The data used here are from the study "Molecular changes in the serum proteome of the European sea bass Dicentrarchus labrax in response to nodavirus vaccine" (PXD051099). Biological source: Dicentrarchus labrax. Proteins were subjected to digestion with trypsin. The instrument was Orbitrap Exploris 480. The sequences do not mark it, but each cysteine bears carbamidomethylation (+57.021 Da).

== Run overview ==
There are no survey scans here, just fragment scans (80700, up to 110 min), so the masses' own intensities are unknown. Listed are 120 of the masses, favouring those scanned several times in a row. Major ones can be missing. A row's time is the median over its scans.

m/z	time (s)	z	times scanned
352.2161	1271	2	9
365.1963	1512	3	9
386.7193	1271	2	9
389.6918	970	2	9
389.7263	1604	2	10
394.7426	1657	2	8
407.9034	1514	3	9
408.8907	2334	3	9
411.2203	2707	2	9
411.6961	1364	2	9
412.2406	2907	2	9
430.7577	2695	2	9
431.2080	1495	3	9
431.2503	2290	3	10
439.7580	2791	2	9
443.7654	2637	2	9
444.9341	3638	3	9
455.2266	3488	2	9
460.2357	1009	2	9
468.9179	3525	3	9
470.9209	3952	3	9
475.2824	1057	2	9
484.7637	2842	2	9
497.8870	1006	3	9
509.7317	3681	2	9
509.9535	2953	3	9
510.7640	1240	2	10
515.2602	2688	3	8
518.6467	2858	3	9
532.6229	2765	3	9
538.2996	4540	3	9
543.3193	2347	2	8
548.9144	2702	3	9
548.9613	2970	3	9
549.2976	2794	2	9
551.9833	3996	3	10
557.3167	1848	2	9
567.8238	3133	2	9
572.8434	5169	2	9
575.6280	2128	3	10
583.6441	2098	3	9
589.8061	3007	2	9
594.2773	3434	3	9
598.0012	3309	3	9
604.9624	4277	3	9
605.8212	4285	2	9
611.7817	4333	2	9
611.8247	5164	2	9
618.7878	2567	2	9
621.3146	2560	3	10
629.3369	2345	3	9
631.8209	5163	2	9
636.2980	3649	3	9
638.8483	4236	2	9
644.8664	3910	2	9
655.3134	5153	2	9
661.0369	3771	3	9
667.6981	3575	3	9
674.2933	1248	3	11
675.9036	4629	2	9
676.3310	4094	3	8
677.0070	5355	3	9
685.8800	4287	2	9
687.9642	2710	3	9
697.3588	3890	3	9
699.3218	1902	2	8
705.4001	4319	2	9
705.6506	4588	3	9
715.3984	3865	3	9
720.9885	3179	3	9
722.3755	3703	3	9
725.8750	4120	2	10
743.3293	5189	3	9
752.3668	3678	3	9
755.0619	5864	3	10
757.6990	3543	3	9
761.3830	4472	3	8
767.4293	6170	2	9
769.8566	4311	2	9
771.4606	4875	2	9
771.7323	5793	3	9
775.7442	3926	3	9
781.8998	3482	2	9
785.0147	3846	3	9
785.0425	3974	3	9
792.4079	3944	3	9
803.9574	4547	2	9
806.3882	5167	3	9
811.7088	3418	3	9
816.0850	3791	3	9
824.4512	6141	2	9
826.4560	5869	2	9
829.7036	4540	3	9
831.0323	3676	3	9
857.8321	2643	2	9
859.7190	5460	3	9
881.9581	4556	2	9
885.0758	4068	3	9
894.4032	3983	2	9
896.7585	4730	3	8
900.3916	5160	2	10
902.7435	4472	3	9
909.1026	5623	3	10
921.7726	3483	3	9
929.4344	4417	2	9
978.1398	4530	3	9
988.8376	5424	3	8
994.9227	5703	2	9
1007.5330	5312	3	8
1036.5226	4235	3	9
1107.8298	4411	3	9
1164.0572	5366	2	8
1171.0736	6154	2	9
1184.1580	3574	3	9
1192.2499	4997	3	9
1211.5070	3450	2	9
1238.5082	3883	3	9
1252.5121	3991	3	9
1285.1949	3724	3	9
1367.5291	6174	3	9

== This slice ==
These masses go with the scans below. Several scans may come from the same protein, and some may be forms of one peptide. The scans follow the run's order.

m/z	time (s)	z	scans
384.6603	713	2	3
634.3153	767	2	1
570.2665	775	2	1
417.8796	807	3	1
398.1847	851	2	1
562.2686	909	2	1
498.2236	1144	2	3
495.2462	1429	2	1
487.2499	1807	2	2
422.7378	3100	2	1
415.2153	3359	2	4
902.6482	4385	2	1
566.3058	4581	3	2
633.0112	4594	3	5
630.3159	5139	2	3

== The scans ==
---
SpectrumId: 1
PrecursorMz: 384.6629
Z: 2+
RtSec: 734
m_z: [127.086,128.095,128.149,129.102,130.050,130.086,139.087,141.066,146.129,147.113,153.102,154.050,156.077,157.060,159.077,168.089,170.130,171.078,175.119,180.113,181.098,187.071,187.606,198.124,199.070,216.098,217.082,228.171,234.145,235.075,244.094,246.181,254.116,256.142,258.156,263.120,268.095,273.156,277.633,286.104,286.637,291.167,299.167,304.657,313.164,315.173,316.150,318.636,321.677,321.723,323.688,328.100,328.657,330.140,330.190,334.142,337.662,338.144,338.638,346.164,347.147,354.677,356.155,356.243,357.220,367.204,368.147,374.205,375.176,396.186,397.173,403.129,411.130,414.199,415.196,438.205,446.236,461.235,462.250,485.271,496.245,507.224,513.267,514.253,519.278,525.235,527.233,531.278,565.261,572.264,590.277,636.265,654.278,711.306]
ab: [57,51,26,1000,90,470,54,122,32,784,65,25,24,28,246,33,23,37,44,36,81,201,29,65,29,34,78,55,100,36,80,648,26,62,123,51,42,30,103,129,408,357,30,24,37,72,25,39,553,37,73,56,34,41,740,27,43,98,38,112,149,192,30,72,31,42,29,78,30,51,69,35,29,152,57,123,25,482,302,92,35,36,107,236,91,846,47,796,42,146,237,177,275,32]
Assigned peaks:
  129.10 y1-H2O
  130.09 y1-NH3
  147.11 y1
  216.10 a3
  234.15 y2
  244.09 b3
  254.12 y5-H2O++
  263.12 y5++
  273.16 y3-H2O
  291.17 y3
  318.64 y6-H2O++
  347.15 y7-H2O++
  356.16 y7++
  374.21 y4-CH4SO
  438.21 y4
  461.24 y5-CH4SO
  507.22 y5-H2O
  525.24 y5
  590.28 y6-CH4SO
  636.27 y6-H2O
  654.28 y6
  711.31 y7
Candidate: GGESM(+15.99)GSK
Posterior probability: 99%
Source protein: Fibronectin type-III domain-containing protein (LOC127352297, A0A8C4IPK1)

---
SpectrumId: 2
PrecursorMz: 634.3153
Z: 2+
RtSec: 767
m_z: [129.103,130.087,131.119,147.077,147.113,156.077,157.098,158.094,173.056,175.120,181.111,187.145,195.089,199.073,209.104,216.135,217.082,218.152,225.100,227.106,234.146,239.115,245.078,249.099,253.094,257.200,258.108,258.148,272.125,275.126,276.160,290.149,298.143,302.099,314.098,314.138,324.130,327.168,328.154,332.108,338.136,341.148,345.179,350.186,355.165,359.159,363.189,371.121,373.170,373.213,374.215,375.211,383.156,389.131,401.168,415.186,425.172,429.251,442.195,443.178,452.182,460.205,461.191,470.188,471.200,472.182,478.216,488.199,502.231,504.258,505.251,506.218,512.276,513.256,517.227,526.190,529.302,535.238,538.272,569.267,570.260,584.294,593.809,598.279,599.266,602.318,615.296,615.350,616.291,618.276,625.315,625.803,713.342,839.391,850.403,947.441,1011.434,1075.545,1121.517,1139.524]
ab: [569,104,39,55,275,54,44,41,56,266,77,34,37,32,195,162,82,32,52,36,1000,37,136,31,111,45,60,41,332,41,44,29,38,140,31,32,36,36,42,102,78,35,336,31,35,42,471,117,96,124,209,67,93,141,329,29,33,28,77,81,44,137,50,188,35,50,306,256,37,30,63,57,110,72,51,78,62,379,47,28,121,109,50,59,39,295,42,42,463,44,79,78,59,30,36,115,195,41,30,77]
Assigned peaks:
  129.10 y1-H2O
  130.09 y1-NH3
  147.11 y1
  257.20 b2
  258.15 y2-H2O
  276.16 y2
  345.18 y3-H2O
  363.19 y3
  429.25 b4
  506.22 y9++
  512.28 b5-H2O
  538.27 y10-CH4SO++
  570.26 y10++
  602.32 prec-CH4SO++
  625.32 prec-H2O++
  625.80 prec-NH3++
  839.39 y7
  947.44 y9-CH4SO
  1011.43 y9
  1121.52 b10
  1139.52 y10
Candidate: KKGDTEM(+15.99)VSEK
Posterior probability: 99%
Source protein: Fibronectin type-III domain-containing protein (LOC127352297, A0A8C4IPK1)

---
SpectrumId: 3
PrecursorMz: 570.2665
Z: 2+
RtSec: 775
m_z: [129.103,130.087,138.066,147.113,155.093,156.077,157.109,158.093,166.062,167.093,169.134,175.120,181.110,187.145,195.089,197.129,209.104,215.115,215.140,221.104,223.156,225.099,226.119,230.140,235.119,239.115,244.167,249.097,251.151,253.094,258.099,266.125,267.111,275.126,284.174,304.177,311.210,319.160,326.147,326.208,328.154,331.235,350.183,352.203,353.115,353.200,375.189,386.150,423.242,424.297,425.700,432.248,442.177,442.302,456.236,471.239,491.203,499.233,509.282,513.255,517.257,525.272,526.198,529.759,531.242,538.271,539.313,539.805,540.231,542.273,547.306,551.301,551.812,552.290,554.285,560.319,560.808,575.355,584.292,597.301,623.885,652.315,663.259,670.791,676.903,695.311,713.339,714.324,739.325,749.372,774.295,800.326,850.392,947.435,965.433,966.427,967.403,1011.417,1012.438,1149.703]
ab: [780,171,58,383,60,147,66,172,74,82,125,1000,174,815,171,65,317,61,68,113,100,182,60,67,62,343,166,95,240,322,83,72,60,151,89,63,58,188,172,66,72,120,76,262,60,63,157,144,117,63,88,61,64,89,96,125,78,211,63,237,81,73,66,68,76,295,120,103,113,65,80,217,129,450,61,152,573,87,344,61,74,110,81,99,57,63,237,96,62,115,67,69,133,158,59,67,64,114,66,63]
Assigned peaks:
  129.10 y1-H2O
  130.09 y1-NH3
  147.11 y1
  266.13 b5++
  531.24 b5
  538.27 prec-CH4SO++
  947.44 y9-CH4SO
  1011.42 y9
Candidate: KGDTEM(+15.99)VSEK
Posterior probability: 90%
Source protein: Fibronectin type-III domain-containing protein (LOC127352297, A0A8C4IPK1)

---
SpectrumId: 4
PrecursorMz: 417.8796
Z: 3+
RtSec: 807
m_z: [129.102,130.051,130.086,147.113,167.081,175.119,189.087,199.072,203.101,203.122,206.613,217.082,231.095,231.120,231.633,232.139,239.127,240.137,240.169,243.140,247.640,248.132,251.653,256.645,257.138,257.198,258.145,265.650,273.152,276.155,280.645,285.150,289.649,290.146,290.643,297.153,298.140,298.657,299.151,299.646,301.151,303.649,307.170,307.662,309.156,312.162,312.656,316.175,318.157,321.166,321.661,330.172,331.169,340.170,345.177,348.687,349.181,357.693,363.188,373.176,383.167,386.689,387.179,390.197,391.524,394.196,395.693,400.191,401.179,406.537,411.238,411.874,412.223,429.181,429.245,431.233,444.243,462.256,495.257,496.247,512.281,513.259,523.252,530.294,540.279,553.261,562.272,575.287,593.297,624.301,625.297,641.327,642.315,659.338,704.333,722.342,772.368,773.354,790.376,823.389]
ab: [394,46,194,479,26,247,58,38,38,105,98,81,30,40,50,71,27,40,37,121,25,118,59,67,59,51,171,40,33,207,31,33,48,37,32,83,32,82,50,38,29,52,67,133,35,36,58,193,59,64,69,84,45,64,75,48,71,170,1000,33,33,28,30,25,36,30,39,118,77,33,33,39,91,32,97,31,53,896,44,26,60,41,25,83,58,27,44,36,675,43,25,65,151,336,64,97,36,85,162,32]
Against scan 2, this peptide measures about 16.00 Da lighter. Shared peaks include that scan's b2, b4, y1, y2 and y3. Shifted by that mass, divided by the ion's charge: scan 2's y7 to 823.39, y10++ to 562.27.
Assigned peaks:
  129.10 b2++
  130.09 y1-NH3
  147.11 y1
  189.09 internal-DT-CO
  199.07 internal-DT-H2O
  206.61 b4-NH3++
  217.08 internal-DT
  231.63 y4++
  240.17 b2-NH3
  256.65 b5-H2O++
  257.14 b5-NH3++
  257.20 b2
  258.15 y2-H2O
  265.65 b5++
  276.16 y2
  297.15 y5++
  301.15 internal-KGD
  321.17 b6-H2O++
  321.66 b6-NH3++
  330.17 b6++
  345.18 y3-H2O
  363.19 y3
  386.69 b7-H2O++
  387.18 b7-NH3++
  395.69 b7++
  411.24 b4-H2O
  411.87 prec-H2O+++
  412.22 b4-NH3
  429.25 b4
  444.24 y4-H2O
  462.26 y4
  512.28 b5-H2O
  530.29 b5
  553.26 b10++
  562.27 y10++
  575.29 y5-H2O
  593.30 y5
  641.33 b6-H2O
  642.32 b6-NH3
  659.34 b6
  704.33 y6-H2O
  722.34 y6
  772.37 b7-H2O
  773.35 b7-NH3
  790.38 b7
  823.39 y7
Candidate: KKGDTEMVSEK
Posterior probability: 99%
Source protein: Fibronectin type-III domain-containing protein (LOC127352297, A0A8C4IPK1)

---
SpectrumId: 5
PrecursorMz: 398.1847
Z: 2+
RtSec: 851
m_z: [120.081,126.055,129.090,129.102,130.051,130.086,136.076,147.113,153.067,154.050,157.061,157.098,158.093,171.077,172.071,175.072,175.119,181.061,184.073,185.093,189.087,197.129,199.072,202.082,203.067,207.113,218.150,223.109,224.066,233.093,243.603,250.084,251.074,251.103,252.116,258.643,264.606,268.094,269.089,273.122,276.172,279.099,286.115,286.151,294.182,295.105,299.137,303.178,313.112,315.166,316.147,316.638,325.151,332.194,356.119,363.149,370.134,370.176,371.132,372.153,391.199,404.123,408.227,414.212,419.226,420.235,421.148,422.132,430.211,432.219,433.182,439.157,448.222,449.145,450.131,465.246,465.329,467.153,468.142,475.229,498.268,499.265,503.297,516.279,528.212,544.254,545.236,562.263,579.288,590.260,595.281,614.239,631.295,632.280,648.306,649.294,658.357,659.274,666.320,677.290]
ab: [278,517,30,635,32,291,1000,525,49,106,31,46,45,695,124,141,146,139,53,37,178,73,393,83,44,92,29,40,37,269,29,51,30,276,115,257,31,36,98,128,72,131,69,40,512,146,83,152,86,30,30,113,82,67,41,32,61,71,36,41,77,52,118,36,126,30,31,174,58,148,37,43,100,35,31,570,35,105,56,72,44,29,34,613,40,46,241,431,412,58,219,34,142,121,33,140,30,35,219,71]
Assigned peaks:
  120.08 immonium F
  129.10 y1-H2O
  130.09 y1-NH3
  147.11 y1
  189.09 a2
  199.07 b2-H2O
  276.17 y2-H2O
  286.12 internal-NGN
  294.18 y2
  313.11 b3-H2O
  325.15 y6-NH3++
  370.13 b4-H2O
  391.20 y3-NH3
  408.23 y3
  433.18 internal-NGNF
  448.22 y4-NH3
  465.25 y4
  562.26 y5-NH3
  579.29 y5
  648.31 y6-H2O
  649.29 y6-NH3
  666.32 y6
Candidate: ESNGNFK
Posterior probability: 99%
Source protein: Fibronectin type-III domain-containing protein (LOC127352297, A0A8C4IPK1)

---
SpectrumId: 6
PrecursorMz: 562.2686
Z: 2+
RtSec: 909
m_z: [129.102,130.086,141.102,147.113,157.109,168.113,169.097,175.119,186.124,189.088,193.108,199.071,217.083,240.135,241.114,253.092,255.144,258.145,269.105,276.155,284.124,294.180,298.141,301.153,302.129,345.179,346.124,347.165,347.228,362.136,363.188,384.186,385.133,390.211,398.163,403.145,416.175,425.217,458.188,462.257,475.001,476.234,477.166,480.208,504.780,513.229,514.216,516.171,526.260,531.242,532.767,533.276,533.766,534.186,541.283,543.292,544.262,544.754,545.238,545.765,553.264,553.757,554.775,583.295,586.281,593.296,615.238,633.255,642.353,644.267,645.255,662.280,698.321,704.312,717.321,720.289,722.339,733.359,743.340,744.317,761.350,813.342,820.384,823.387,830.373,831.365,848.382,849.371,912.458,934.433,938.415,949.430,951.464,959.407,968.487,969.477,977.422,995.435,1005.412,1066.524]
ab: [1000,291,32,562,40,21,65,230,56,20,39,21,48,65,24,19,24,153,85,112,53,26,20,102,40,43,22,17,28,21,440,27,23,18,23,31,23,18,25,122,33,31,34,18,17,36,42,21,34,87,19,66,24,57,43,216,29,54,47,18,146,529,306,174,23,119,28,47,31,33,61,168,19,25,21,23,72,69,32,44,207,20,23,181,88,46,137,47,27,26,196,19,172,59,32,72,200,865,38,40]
Against scan 3, this peptide measures about 16.00 Da lighter. Recurring here: scan 3's b5 and y1. Moved by the same mass: scan 3's y9 to 995.44.
Assigned peaks:
  129.10 y1-H2O
  130.09 y1-NH3
  147.11 y1
  168.11 b2-H2O
  169.10 b2-NH3
  186.12 b2
  189.09 internal-DT-CO
  199.07 internal-DT-H2O
  217.08 internal-DT
  258.15 y2-H2O
  276.16 y2
  284.12 b3-NH3
  301.15 b3
  345.18 y3-H2O
  346.12 internal-DTE
  362.14 internal-TEM
  363.19 y3
  384.19 b4-H2O
  403.15 internal-GDTE
  462.26 y4
  477.17 internal-DTEM
  480.21 b9-H2O++
  513.23 b5-H2O
  514.22 b5-NH3
  531.24 b5
  553.26 prec-H2O++
  553.76 prec-NH3++
  593.30 y5
  644.27 b6-H2O
  645.26 b6-NH3
  662.28 b6
  722.34 y6
  733.36 a7
  743.34 b7-H2O
  744.32 b7-NH3
  761.35 b7
  820.38 a8
  823.39 y7
  830.37 b8-H2O
  848.38 b8
  938.42 y8
  949.43 a9
  959.41 b9-H2O
  977.42 b9
  995.44 y9
Candidate: KGDTEMVSEK
Posterior probability: 99%
Source protein: Fibronectin type-III domain-containing protein (LOC127352297, A0A8C4IPK1)

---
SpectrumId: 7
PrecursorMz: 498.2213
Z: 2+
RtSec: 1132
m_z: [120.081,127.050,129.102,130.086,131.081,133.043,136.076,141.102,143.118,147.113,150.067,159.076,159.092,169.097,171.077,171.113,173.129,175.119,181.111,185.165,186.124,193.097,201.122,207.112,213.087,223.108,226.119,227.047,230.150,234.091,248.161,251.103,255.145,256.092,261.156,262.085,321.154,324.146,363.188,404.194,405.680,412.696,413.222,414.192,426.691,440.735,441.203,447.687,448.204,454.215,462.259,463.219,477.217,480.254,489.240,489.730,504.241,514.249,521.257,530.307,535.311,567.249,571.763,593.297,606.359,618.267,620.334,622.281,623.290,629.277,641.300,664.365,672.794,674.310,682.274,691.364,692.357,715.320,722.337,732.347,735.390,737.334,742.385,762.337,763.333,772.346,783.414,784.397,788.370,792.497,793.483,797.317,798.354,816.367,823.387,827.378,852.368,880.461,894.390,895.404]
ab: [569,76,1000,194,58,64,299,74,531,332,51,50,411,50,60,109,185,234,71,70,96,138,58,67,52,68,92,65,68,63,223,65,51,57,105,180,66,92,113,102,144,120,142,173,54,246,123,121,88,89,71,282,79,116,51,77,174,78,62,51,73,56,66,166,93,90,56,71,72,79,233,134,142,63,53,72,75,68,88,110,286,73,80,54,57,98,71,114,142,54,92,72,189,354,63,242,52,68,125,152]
Compared with scan 6, the neutral mass is about 128.09 Da lighter. The peaks in common include scan 6's y1, y3, y4, y5, y6 and y7.
Assigned peaks:
  129.10 y1-H2O
  130.09 y1-NH3
  147.11 y1
  256.09 b3-H2O
  363.19 y3
  462.26 y4
  593.30 y5
  722.34 y6
  823.39 y7
Candidate: GDTEMVSEK
Posterior probability: 90%
Source protein: Fibronectin type-III domain-containing protein (LOC127352297, A0A8C4IPK1)

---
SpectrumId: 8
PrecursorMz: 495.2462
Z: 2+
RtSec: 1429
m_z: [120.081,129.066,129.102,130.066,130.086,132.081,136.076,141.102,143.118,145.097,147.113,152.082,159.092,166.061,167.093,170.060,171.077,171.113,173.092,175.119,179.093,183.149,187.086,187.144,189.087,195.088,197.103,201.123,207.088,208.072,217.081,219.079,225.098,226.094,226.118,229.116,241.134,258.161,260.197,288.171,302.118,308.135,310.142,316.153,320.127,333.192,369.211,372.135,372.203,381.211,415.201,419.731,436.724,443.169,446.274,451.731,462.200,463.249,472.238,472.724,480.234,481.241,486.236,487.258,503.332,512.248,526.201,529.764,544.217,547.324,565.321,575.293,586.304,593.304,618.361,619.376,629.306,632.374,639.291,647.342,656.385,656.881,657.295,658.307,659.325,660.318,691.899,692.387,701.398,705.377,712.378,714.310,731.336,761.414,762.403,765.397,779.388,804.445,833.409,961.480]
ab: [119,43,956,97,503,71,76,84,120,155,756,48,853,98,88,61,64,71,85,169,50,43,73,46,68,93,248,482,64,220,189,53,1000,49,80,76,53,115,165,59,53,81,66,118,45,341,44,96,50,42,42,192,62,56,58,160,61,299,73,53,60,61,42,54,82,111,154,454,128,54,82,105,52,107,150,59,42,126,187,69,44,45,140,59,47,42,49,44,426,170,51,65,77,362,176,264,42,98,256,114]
Assigned peaks:
  129.10 y1-H2O
  130.09 y1-NH3
  147.11 y1
  159.09 immonium W
  197.10 a2
  207.09 b2-H2O
  225.10 b2
  302.12 internal-M(+15.99)AT-H2O
  308.14 b3-CH4SO
  320.13 internal-M(+15.99)AT
  333.19 y2
  372.14 b3
  419.73 y7-CH4SO++
  443.17 b4
  446.27 y3
  451.73 y7++
  463.25 prec-CH4SO++
  544.22 b5
  547.32 y4
  593.30 b6-CH4SO
  618.36 y5
  639.29 b6-H2O
  701.40 y6-CH4SO
  765.40 y6
  779.39 b7-CH4SO
Candidate: SHM(+15.99)ATLWK
Posterior probability: 99%
Source protein: Fibronectin type-III domain-containing protein (LOC127352297, A0A8C4IPK1)

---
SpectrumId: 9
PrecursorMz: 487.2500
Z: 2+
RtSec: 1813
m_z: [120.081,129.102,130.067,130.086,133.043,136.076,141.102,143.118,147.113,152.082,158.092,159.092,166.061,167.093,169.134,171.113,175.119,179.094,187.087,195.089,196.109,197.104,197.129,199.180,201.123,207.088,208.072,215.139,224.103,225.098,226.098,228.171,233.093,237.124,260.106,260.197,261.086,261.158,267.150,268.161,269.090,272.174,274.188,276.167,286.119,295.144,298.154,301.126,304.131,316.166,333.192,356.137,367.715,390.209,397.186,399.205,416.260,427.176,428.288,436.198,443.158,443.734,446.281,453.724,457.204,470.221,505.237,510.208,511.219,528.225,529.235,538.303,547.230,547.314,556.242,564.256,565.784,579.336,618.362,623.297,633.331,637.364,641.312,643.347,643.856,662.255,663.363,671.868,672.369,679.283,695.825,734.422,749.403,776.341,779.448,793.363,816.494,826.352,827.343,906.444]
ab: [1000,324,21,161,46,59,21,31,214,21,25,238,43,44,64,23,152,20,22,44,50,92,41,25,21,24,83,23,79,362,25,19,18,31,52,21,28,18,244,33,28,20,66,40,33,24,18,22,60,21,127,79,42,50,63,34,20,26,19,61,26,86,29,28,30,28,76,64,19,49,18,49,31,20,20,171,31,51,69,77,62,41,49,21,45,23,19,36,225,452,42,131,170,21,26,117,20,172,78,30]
Relative to scan 8, the neutral mass is about 15.99 Da lighter. Shared peaks include scan 8's b2, y1, y2, y3 and y5. Moved by the same mass, divided by the ion's charge: scan 8's b3 to 356.14, b4 to 427.18, b5 to 528.23, y6 to 749.40, y7++ to 443.73.
Assigned peaks:
  129.10 y1-H2O
  130.09 y1-NH3
  147.11 y1
  159.09 immonium W
  197.10 a2
  207.09 b2-H2O
  225.10 b2
  304.13 internal-MAT
  316.17 y2-NH3
  333.19 y2
  356.14 b3
  427.18 b4
  443.73 y7++
  446.28 y3
  528.23 b5
  618.36 y5
  623.30 b6-H2O
  641.31 b6
  749.40 y6
Candidate: SHMATLWK
Posterior probability: 99%
Source protein: Fibronectin type-III domain-containing protein (LOC127352297, A0A8C4IPK1)
Probably mixed in: FFDQCTR, charge 2, m/z 487.21; its peaks: y1 175.12, y2 276.17, b2 295.14, y3 436.20, y4 564.26, y5 679.28, y6 826.35

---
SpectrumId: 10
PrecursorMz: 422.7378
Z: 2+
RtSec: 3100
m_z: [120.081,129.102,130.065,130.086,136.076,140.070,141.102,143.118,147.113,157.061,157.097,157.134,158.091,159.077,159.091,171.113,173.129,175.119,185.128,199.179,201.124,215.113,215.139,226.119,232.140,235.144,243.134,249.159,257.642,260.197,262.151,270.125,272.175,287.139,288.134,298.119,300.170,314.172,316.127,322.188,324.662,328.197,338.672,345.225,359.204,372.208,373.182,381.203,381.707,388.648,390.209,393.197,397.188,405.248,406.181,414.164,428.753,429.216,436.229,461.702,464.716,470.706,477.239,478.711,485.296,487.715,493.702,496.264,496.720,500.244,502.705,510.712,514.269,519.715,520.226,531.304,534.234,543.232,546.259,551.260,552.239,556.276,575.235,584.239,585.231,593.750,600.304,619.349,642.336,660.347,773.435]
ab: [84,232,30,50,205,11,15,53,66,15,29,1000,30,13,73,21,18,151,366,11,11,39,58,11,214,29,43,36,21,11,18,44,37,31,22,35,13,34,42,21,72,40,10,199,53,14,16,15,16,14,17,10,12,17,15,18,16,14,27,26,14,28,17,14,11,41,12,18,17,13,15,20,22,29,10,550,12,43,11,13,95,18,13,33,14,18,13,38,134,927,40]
Assigned peaks:
  143.12 internal-IG-CO
  157.13 a2
  158.09 y1-NH3
  159.09 immonium W
  171.11 internal-IG
  175.12 y1
  185.13 b2
  215.11 y2-NH3
  215.14 internal-LE-CO
  232.14 y2
  243.13 internal-LE
  257.64 y4-NH3++
  272.18 internal-WI-CO
  288.13 internal-EW-CO
  298.12 internal-EW-H2O
  300.17 internal-WI
  314.17 b3
  316.13 internal-EW
  328.20 y3-NH3
  345.23 y3
  429.22 internal-LEW
  531.30 y4
  642.34 y5-H2O
  660.35 y5
  773.44 y6
Candidate: ALEWIGR
Posterior probability: 99%
Source protein: Ig-like domain-containing protein (A0A8P4G7U7)

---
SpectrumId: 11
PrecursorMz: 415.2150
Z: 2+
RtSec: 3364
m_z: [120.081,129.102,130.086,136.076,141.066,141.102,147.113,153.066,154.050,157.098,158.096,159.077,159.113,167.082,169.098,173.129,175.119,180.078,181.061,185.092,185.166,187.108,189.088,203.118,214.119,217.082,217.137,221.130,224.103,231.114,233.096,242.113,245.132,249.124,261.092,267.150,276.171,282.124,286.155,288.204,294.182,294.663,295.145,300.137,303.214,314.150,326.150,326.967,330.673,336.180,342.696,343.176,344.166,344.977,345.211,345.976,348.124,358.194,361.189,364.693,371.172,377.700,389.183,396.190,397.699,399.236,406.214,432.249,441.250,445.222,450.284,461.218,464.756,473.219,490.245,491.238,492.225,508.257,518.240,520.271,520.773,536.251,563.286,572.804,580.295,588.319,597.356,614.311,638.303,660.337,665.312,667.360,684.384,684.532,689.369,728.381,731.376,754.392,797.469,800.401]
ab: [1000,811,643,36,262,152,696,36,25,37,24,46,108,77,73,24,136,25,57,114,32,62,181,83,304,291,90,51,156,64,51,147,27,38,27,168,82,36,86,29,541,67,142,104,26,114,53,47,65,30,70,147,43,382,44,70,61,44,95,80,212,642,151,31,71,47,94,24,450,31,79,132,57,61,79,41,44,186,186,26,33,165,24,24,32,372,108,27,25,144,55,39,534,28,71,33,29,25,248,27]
Assigned peaks: none made
Candidate: unknown

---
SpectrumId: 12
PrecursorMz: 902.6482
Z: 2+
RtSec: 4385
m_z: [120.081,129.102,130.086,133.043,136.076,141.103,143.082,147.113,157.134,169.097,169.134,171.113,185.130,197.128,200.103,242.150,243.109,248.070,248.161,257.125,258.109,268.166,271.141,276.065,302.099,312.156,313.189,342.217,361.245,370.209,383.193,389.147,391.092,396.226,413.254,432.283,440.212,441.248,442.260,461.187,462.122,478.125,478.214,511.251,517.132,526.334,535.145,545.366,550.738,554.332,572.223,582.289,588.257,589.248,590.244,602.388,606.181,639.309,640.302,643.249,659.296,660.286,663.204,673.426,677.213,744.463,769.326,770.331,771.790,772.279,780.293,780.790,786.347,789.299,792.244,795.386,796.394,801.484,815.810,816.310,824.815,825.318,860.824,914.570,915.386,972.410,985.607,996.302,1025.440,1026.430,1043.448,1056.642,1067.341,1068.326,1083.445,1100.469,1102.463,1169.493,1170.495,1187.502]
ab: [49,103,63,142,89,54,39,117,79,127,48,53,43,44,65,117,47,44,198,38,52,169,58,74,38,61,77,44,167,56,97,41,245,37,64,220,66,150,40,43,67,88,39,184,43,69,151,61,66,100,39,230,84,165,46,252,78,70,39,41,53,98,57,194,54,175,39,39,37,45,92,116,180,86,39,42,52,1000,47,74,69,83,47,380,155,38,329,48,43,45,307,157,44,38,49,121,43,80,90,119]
Assigned peaks: none made
Candidate: unidentified

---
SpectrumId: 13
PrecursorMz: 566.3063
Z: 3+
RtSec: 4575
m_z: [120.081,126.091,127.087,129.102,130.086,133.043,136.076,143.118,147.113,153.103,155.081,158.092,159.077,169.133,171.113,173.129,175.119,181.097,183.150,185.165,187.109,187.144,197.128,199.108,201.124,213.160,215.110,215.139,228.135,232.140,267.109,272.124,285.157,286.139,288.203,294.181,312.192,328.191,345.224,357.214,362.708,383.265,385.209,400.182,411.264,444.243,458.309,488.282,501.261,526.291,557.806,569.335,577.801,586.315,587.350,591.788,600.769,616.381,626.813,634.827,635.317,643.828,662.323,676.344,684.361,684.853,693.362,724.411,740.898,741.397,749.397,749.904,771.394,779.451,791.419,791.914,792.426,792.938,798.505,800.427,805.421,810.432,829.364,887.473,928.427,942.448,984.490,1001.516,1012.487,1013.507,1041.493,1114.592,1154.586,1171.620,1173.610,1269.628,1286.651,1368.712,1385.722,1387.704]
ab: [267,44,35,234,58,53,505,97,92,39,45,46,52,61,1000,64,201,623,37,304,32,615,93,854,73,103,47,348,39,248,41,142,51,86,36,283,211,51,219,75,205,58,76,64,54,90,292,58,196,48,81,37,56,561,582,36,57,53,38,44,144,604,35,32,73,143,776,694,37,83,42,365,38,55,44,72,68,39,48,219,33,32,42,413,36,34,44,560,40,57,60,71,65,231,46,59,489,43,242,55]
Assigned peaks:
  136.08 immonium Y
  158.09 y1-NH3
  171.11 a2
  175.12 y1
  181.10 b2-H2O
  185.17 internal-IV-CO
  187.14 internal-TI-CO
  197.13 internal-TI-H2O
  199.11 b2
  213.16 internal-IV
  215.14 internal-TI
  228.14 internal-LN
  232.14 y2
  267.11 internal-HE
  272.12 internal-VDG
  285.16 internal-GLN
  286.14 internal-DGL
  294.18 y5++
  312.19 b3
  345.22 y3
  362.71 y6++
  383.27 a4
  385.21 internal-IVDG
  400.18 internal-DGLN
  411.26 b4
  444.24 y7++
  458.31 y4
  501.26 y8++
  526.29 b5
  557.81 y9++
  569.34 y5-H2O
  577.80 y10-NH3++
  586.32 y10++
  587.35 y5
  634.83 y11-H2O++
  635.32 y11-NH3++
  643.83 y11++
  684.36 y12-H2O++
  684.85 y12-NH3++
  693.36 y12++
  724.41 y6
  740.90 y13-H2O++
  741.40 y13-NH3++
  749.90 y13++
  791.42 y14-H2O++
  791.91 y14-NH3++
  792.43 b8-H2O
  800.43 y14++
  810.43 b8
  887.47 y7
  984.49 y8-NH3
  1001.52 y8
  1114.59 y9
  1154.59 y10-NH3
  1171.62 y10
  1269.63 y11-NH3
  1286.65 y11
  1385.72 y12
Candidate: PTIVDGLNYHEILGR
Posterior probability: 99%
Source protein: Fibronectin type-III domain-containing protein (LOC127352297, A0A8C4IPK1)

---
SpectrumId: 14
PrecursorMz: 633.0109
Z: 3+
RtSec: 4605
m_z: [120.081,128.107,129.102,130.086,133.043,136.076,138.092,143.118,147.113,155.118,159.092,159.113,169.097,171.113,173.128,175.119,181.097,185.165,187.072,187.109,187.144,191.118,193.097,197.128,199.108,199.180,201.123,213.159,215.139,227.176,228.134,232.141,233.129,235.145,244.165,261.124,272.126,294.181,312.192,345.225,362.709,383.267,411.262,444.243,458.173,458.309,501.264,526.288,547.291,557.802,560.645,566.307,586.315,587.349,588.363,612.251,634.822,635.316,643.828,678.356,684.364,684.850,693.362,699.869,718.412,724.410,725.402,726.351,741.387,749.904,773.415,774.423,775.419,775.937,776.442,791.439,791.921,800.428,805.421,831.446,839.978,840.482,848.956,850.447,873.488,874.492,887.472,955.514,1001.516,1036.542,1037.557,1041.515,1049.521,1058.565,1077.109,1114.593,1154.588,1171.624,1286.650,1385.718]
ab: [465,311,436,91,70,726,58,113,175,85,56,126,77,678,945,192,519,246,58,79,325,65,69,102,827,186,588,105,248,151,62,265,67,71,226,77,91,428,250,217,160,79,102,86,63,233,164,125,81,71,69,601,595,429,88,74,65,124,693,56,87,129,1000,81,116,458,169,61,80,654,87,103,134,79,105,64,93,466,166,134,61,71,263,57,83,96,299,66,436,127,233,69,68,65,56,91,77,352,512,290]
Compared with scan 13, this peptide measures about 200.11 Da heavier. Shared peaks include that scan's y10, y10++, y11, y11++, y12, y12++, y13++ and y14++.
Assigned peaks:
  136.08 immonium Y
  143.12 internal-GL-CO
  171.11 internal-GL
  173.13 a2
  175.12 y1
  181.10 internal-TP-H2O
  185.17 internal-IV-CO
  187.14 internal-TI-CO
  197.13 internal-TI-H2O
  199.11 internal-TP
  199.18 internal-IL-CO
  201.12 b2
  213.16 internal-IV
  215.14 internal-TI
  227.18 internal-IL
  228.13 internal-LN
  232.14 y2
  272.13 internal-VDG
  294.18 y5++
  312.19 internal-PTI
  345.23 y3
  362.71 y6++
  411.26 internal-PTIV
  444.24 y7++
  458.31 y4
  501.26 y8++
  526.29 internal-PTIVD
  557.80 y9++
  566.31 y15+++
  586.32 y10++
  587.35 y5
  634.82 y11-H2O++
  635.32 y11-NH3++
  643.83 y11++
  684.36 y12-H2O++
  684.85 y12-NH3++
  693.36 y12++
  724.41 y6
  741.39 y13-NH3++
  749.90 y13++
  791.92 y14-NH3++
  800.43 y14++
  848.96 y15++
  887.47 y7
  1001.52 y8
  1114.59 y9
  1154.59 y10-NH3
  1171.62 y10
  1286.65 y11
  1385.72 y12
Candidate: VTPTIVDGLNYHEILGR
Posterior probability: 99%
Source protein: Fibronectin type-III domain-containing protein (LOC127352297, A0A8C4IPK1)

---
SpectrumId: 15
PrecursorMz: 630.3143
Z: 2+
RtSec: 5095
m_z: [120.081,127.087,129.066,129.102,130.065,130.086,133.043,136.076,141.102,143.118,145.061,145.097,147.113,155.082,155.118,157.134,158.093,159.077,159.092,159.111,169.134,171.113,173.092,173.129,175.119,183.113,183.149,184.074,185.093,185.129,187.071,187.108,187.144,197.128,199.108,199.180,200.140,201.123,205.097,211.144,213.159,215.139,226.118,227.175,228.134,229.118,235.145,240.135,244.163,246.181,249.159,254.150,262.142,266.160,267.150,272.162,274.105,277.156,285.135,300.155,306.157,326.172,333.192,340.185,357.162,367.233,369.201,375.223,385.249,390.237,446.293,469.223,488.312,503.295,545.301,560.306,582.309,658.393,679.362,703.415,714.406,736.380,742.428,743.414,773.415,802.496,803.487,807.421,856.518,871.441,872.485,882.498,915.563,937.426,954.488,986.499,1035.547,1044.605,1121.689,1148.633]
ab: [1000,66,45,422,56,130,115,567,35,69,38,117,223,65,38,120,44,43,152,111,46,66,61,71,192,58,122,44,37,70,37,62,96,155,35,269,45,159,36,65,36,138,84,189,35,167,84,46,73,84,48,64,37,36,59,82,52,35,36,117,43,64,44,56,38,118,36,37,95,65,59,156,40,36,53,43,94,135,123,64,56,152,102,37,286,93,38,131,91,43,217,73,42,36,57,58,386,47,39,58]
Assigned peaks: none made
Candidate: unassigned

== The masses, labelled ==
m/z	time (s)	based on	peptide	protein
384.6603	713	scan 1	GGESM(+15.99)GSK	Fibronectin type-III domain-containing protein (A0A8C4IPK1)
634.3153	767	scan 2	KKGDTEM(+15.99)VSEK	Fibronectin type-III domain-containing protein (A0A8C4IPK1)
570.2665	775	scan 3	KGDTEM(+15.99)VSEK	Fibronectin type-III domain-containing protein (A0A8C4IPK1)
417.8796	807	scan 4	KKGDTEMVSEK	Fibronectin type-III domain-containing protein (A0A8C4IPK1)
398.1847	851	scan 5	ESNGNFK	Fibronectin type-III domain-containing protein (A0A8C4IPK1)
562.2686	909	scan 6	KGDTEMVSEK	Fibronectin type-III domain-containing protein (A0A8C4IPK1)
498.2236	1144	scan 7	GDTEMVSEK	Fibronectin type-III domain-containing protein (A0A8C4IPK1)
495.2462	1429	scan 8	SHM(+15.99)ATLWK	Fibronectin type-III domain-containing protein (A0A8C4IPK1)
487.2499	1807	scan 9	SHMATLWK	Fibronectin type-III domain-containing protein (A0A8C4IPK1)
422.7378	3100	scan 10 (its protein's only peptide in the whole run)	ALEWIGR	Ig-like domain-containing protein (A0A8P4G7U7) (rests on one peptide)
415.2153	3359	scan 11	no label	-
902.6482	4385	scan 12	no label	-
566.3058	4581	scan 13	PTIVDGLNYHEILGR	Fibronectin type-III domain-containing protein (A0A8C4IPK1)
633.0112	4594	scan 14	VTPTIVDGLNYHEILGR	Fibronectin type-III domain-containing protein (A0A8C4IPK1)
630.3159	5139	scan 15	no label	-

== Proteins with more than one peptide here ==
- Scans 1, 2, 3, 4, 5, 6, 7, 8, 9, 13 and 14: 8 peptides of Fibronectin type-III domain-containing protein (LOC127352297, A0A8C4IPK1). These scans cover residues 96-111, 131-137 and 160-187 of its 633 residues.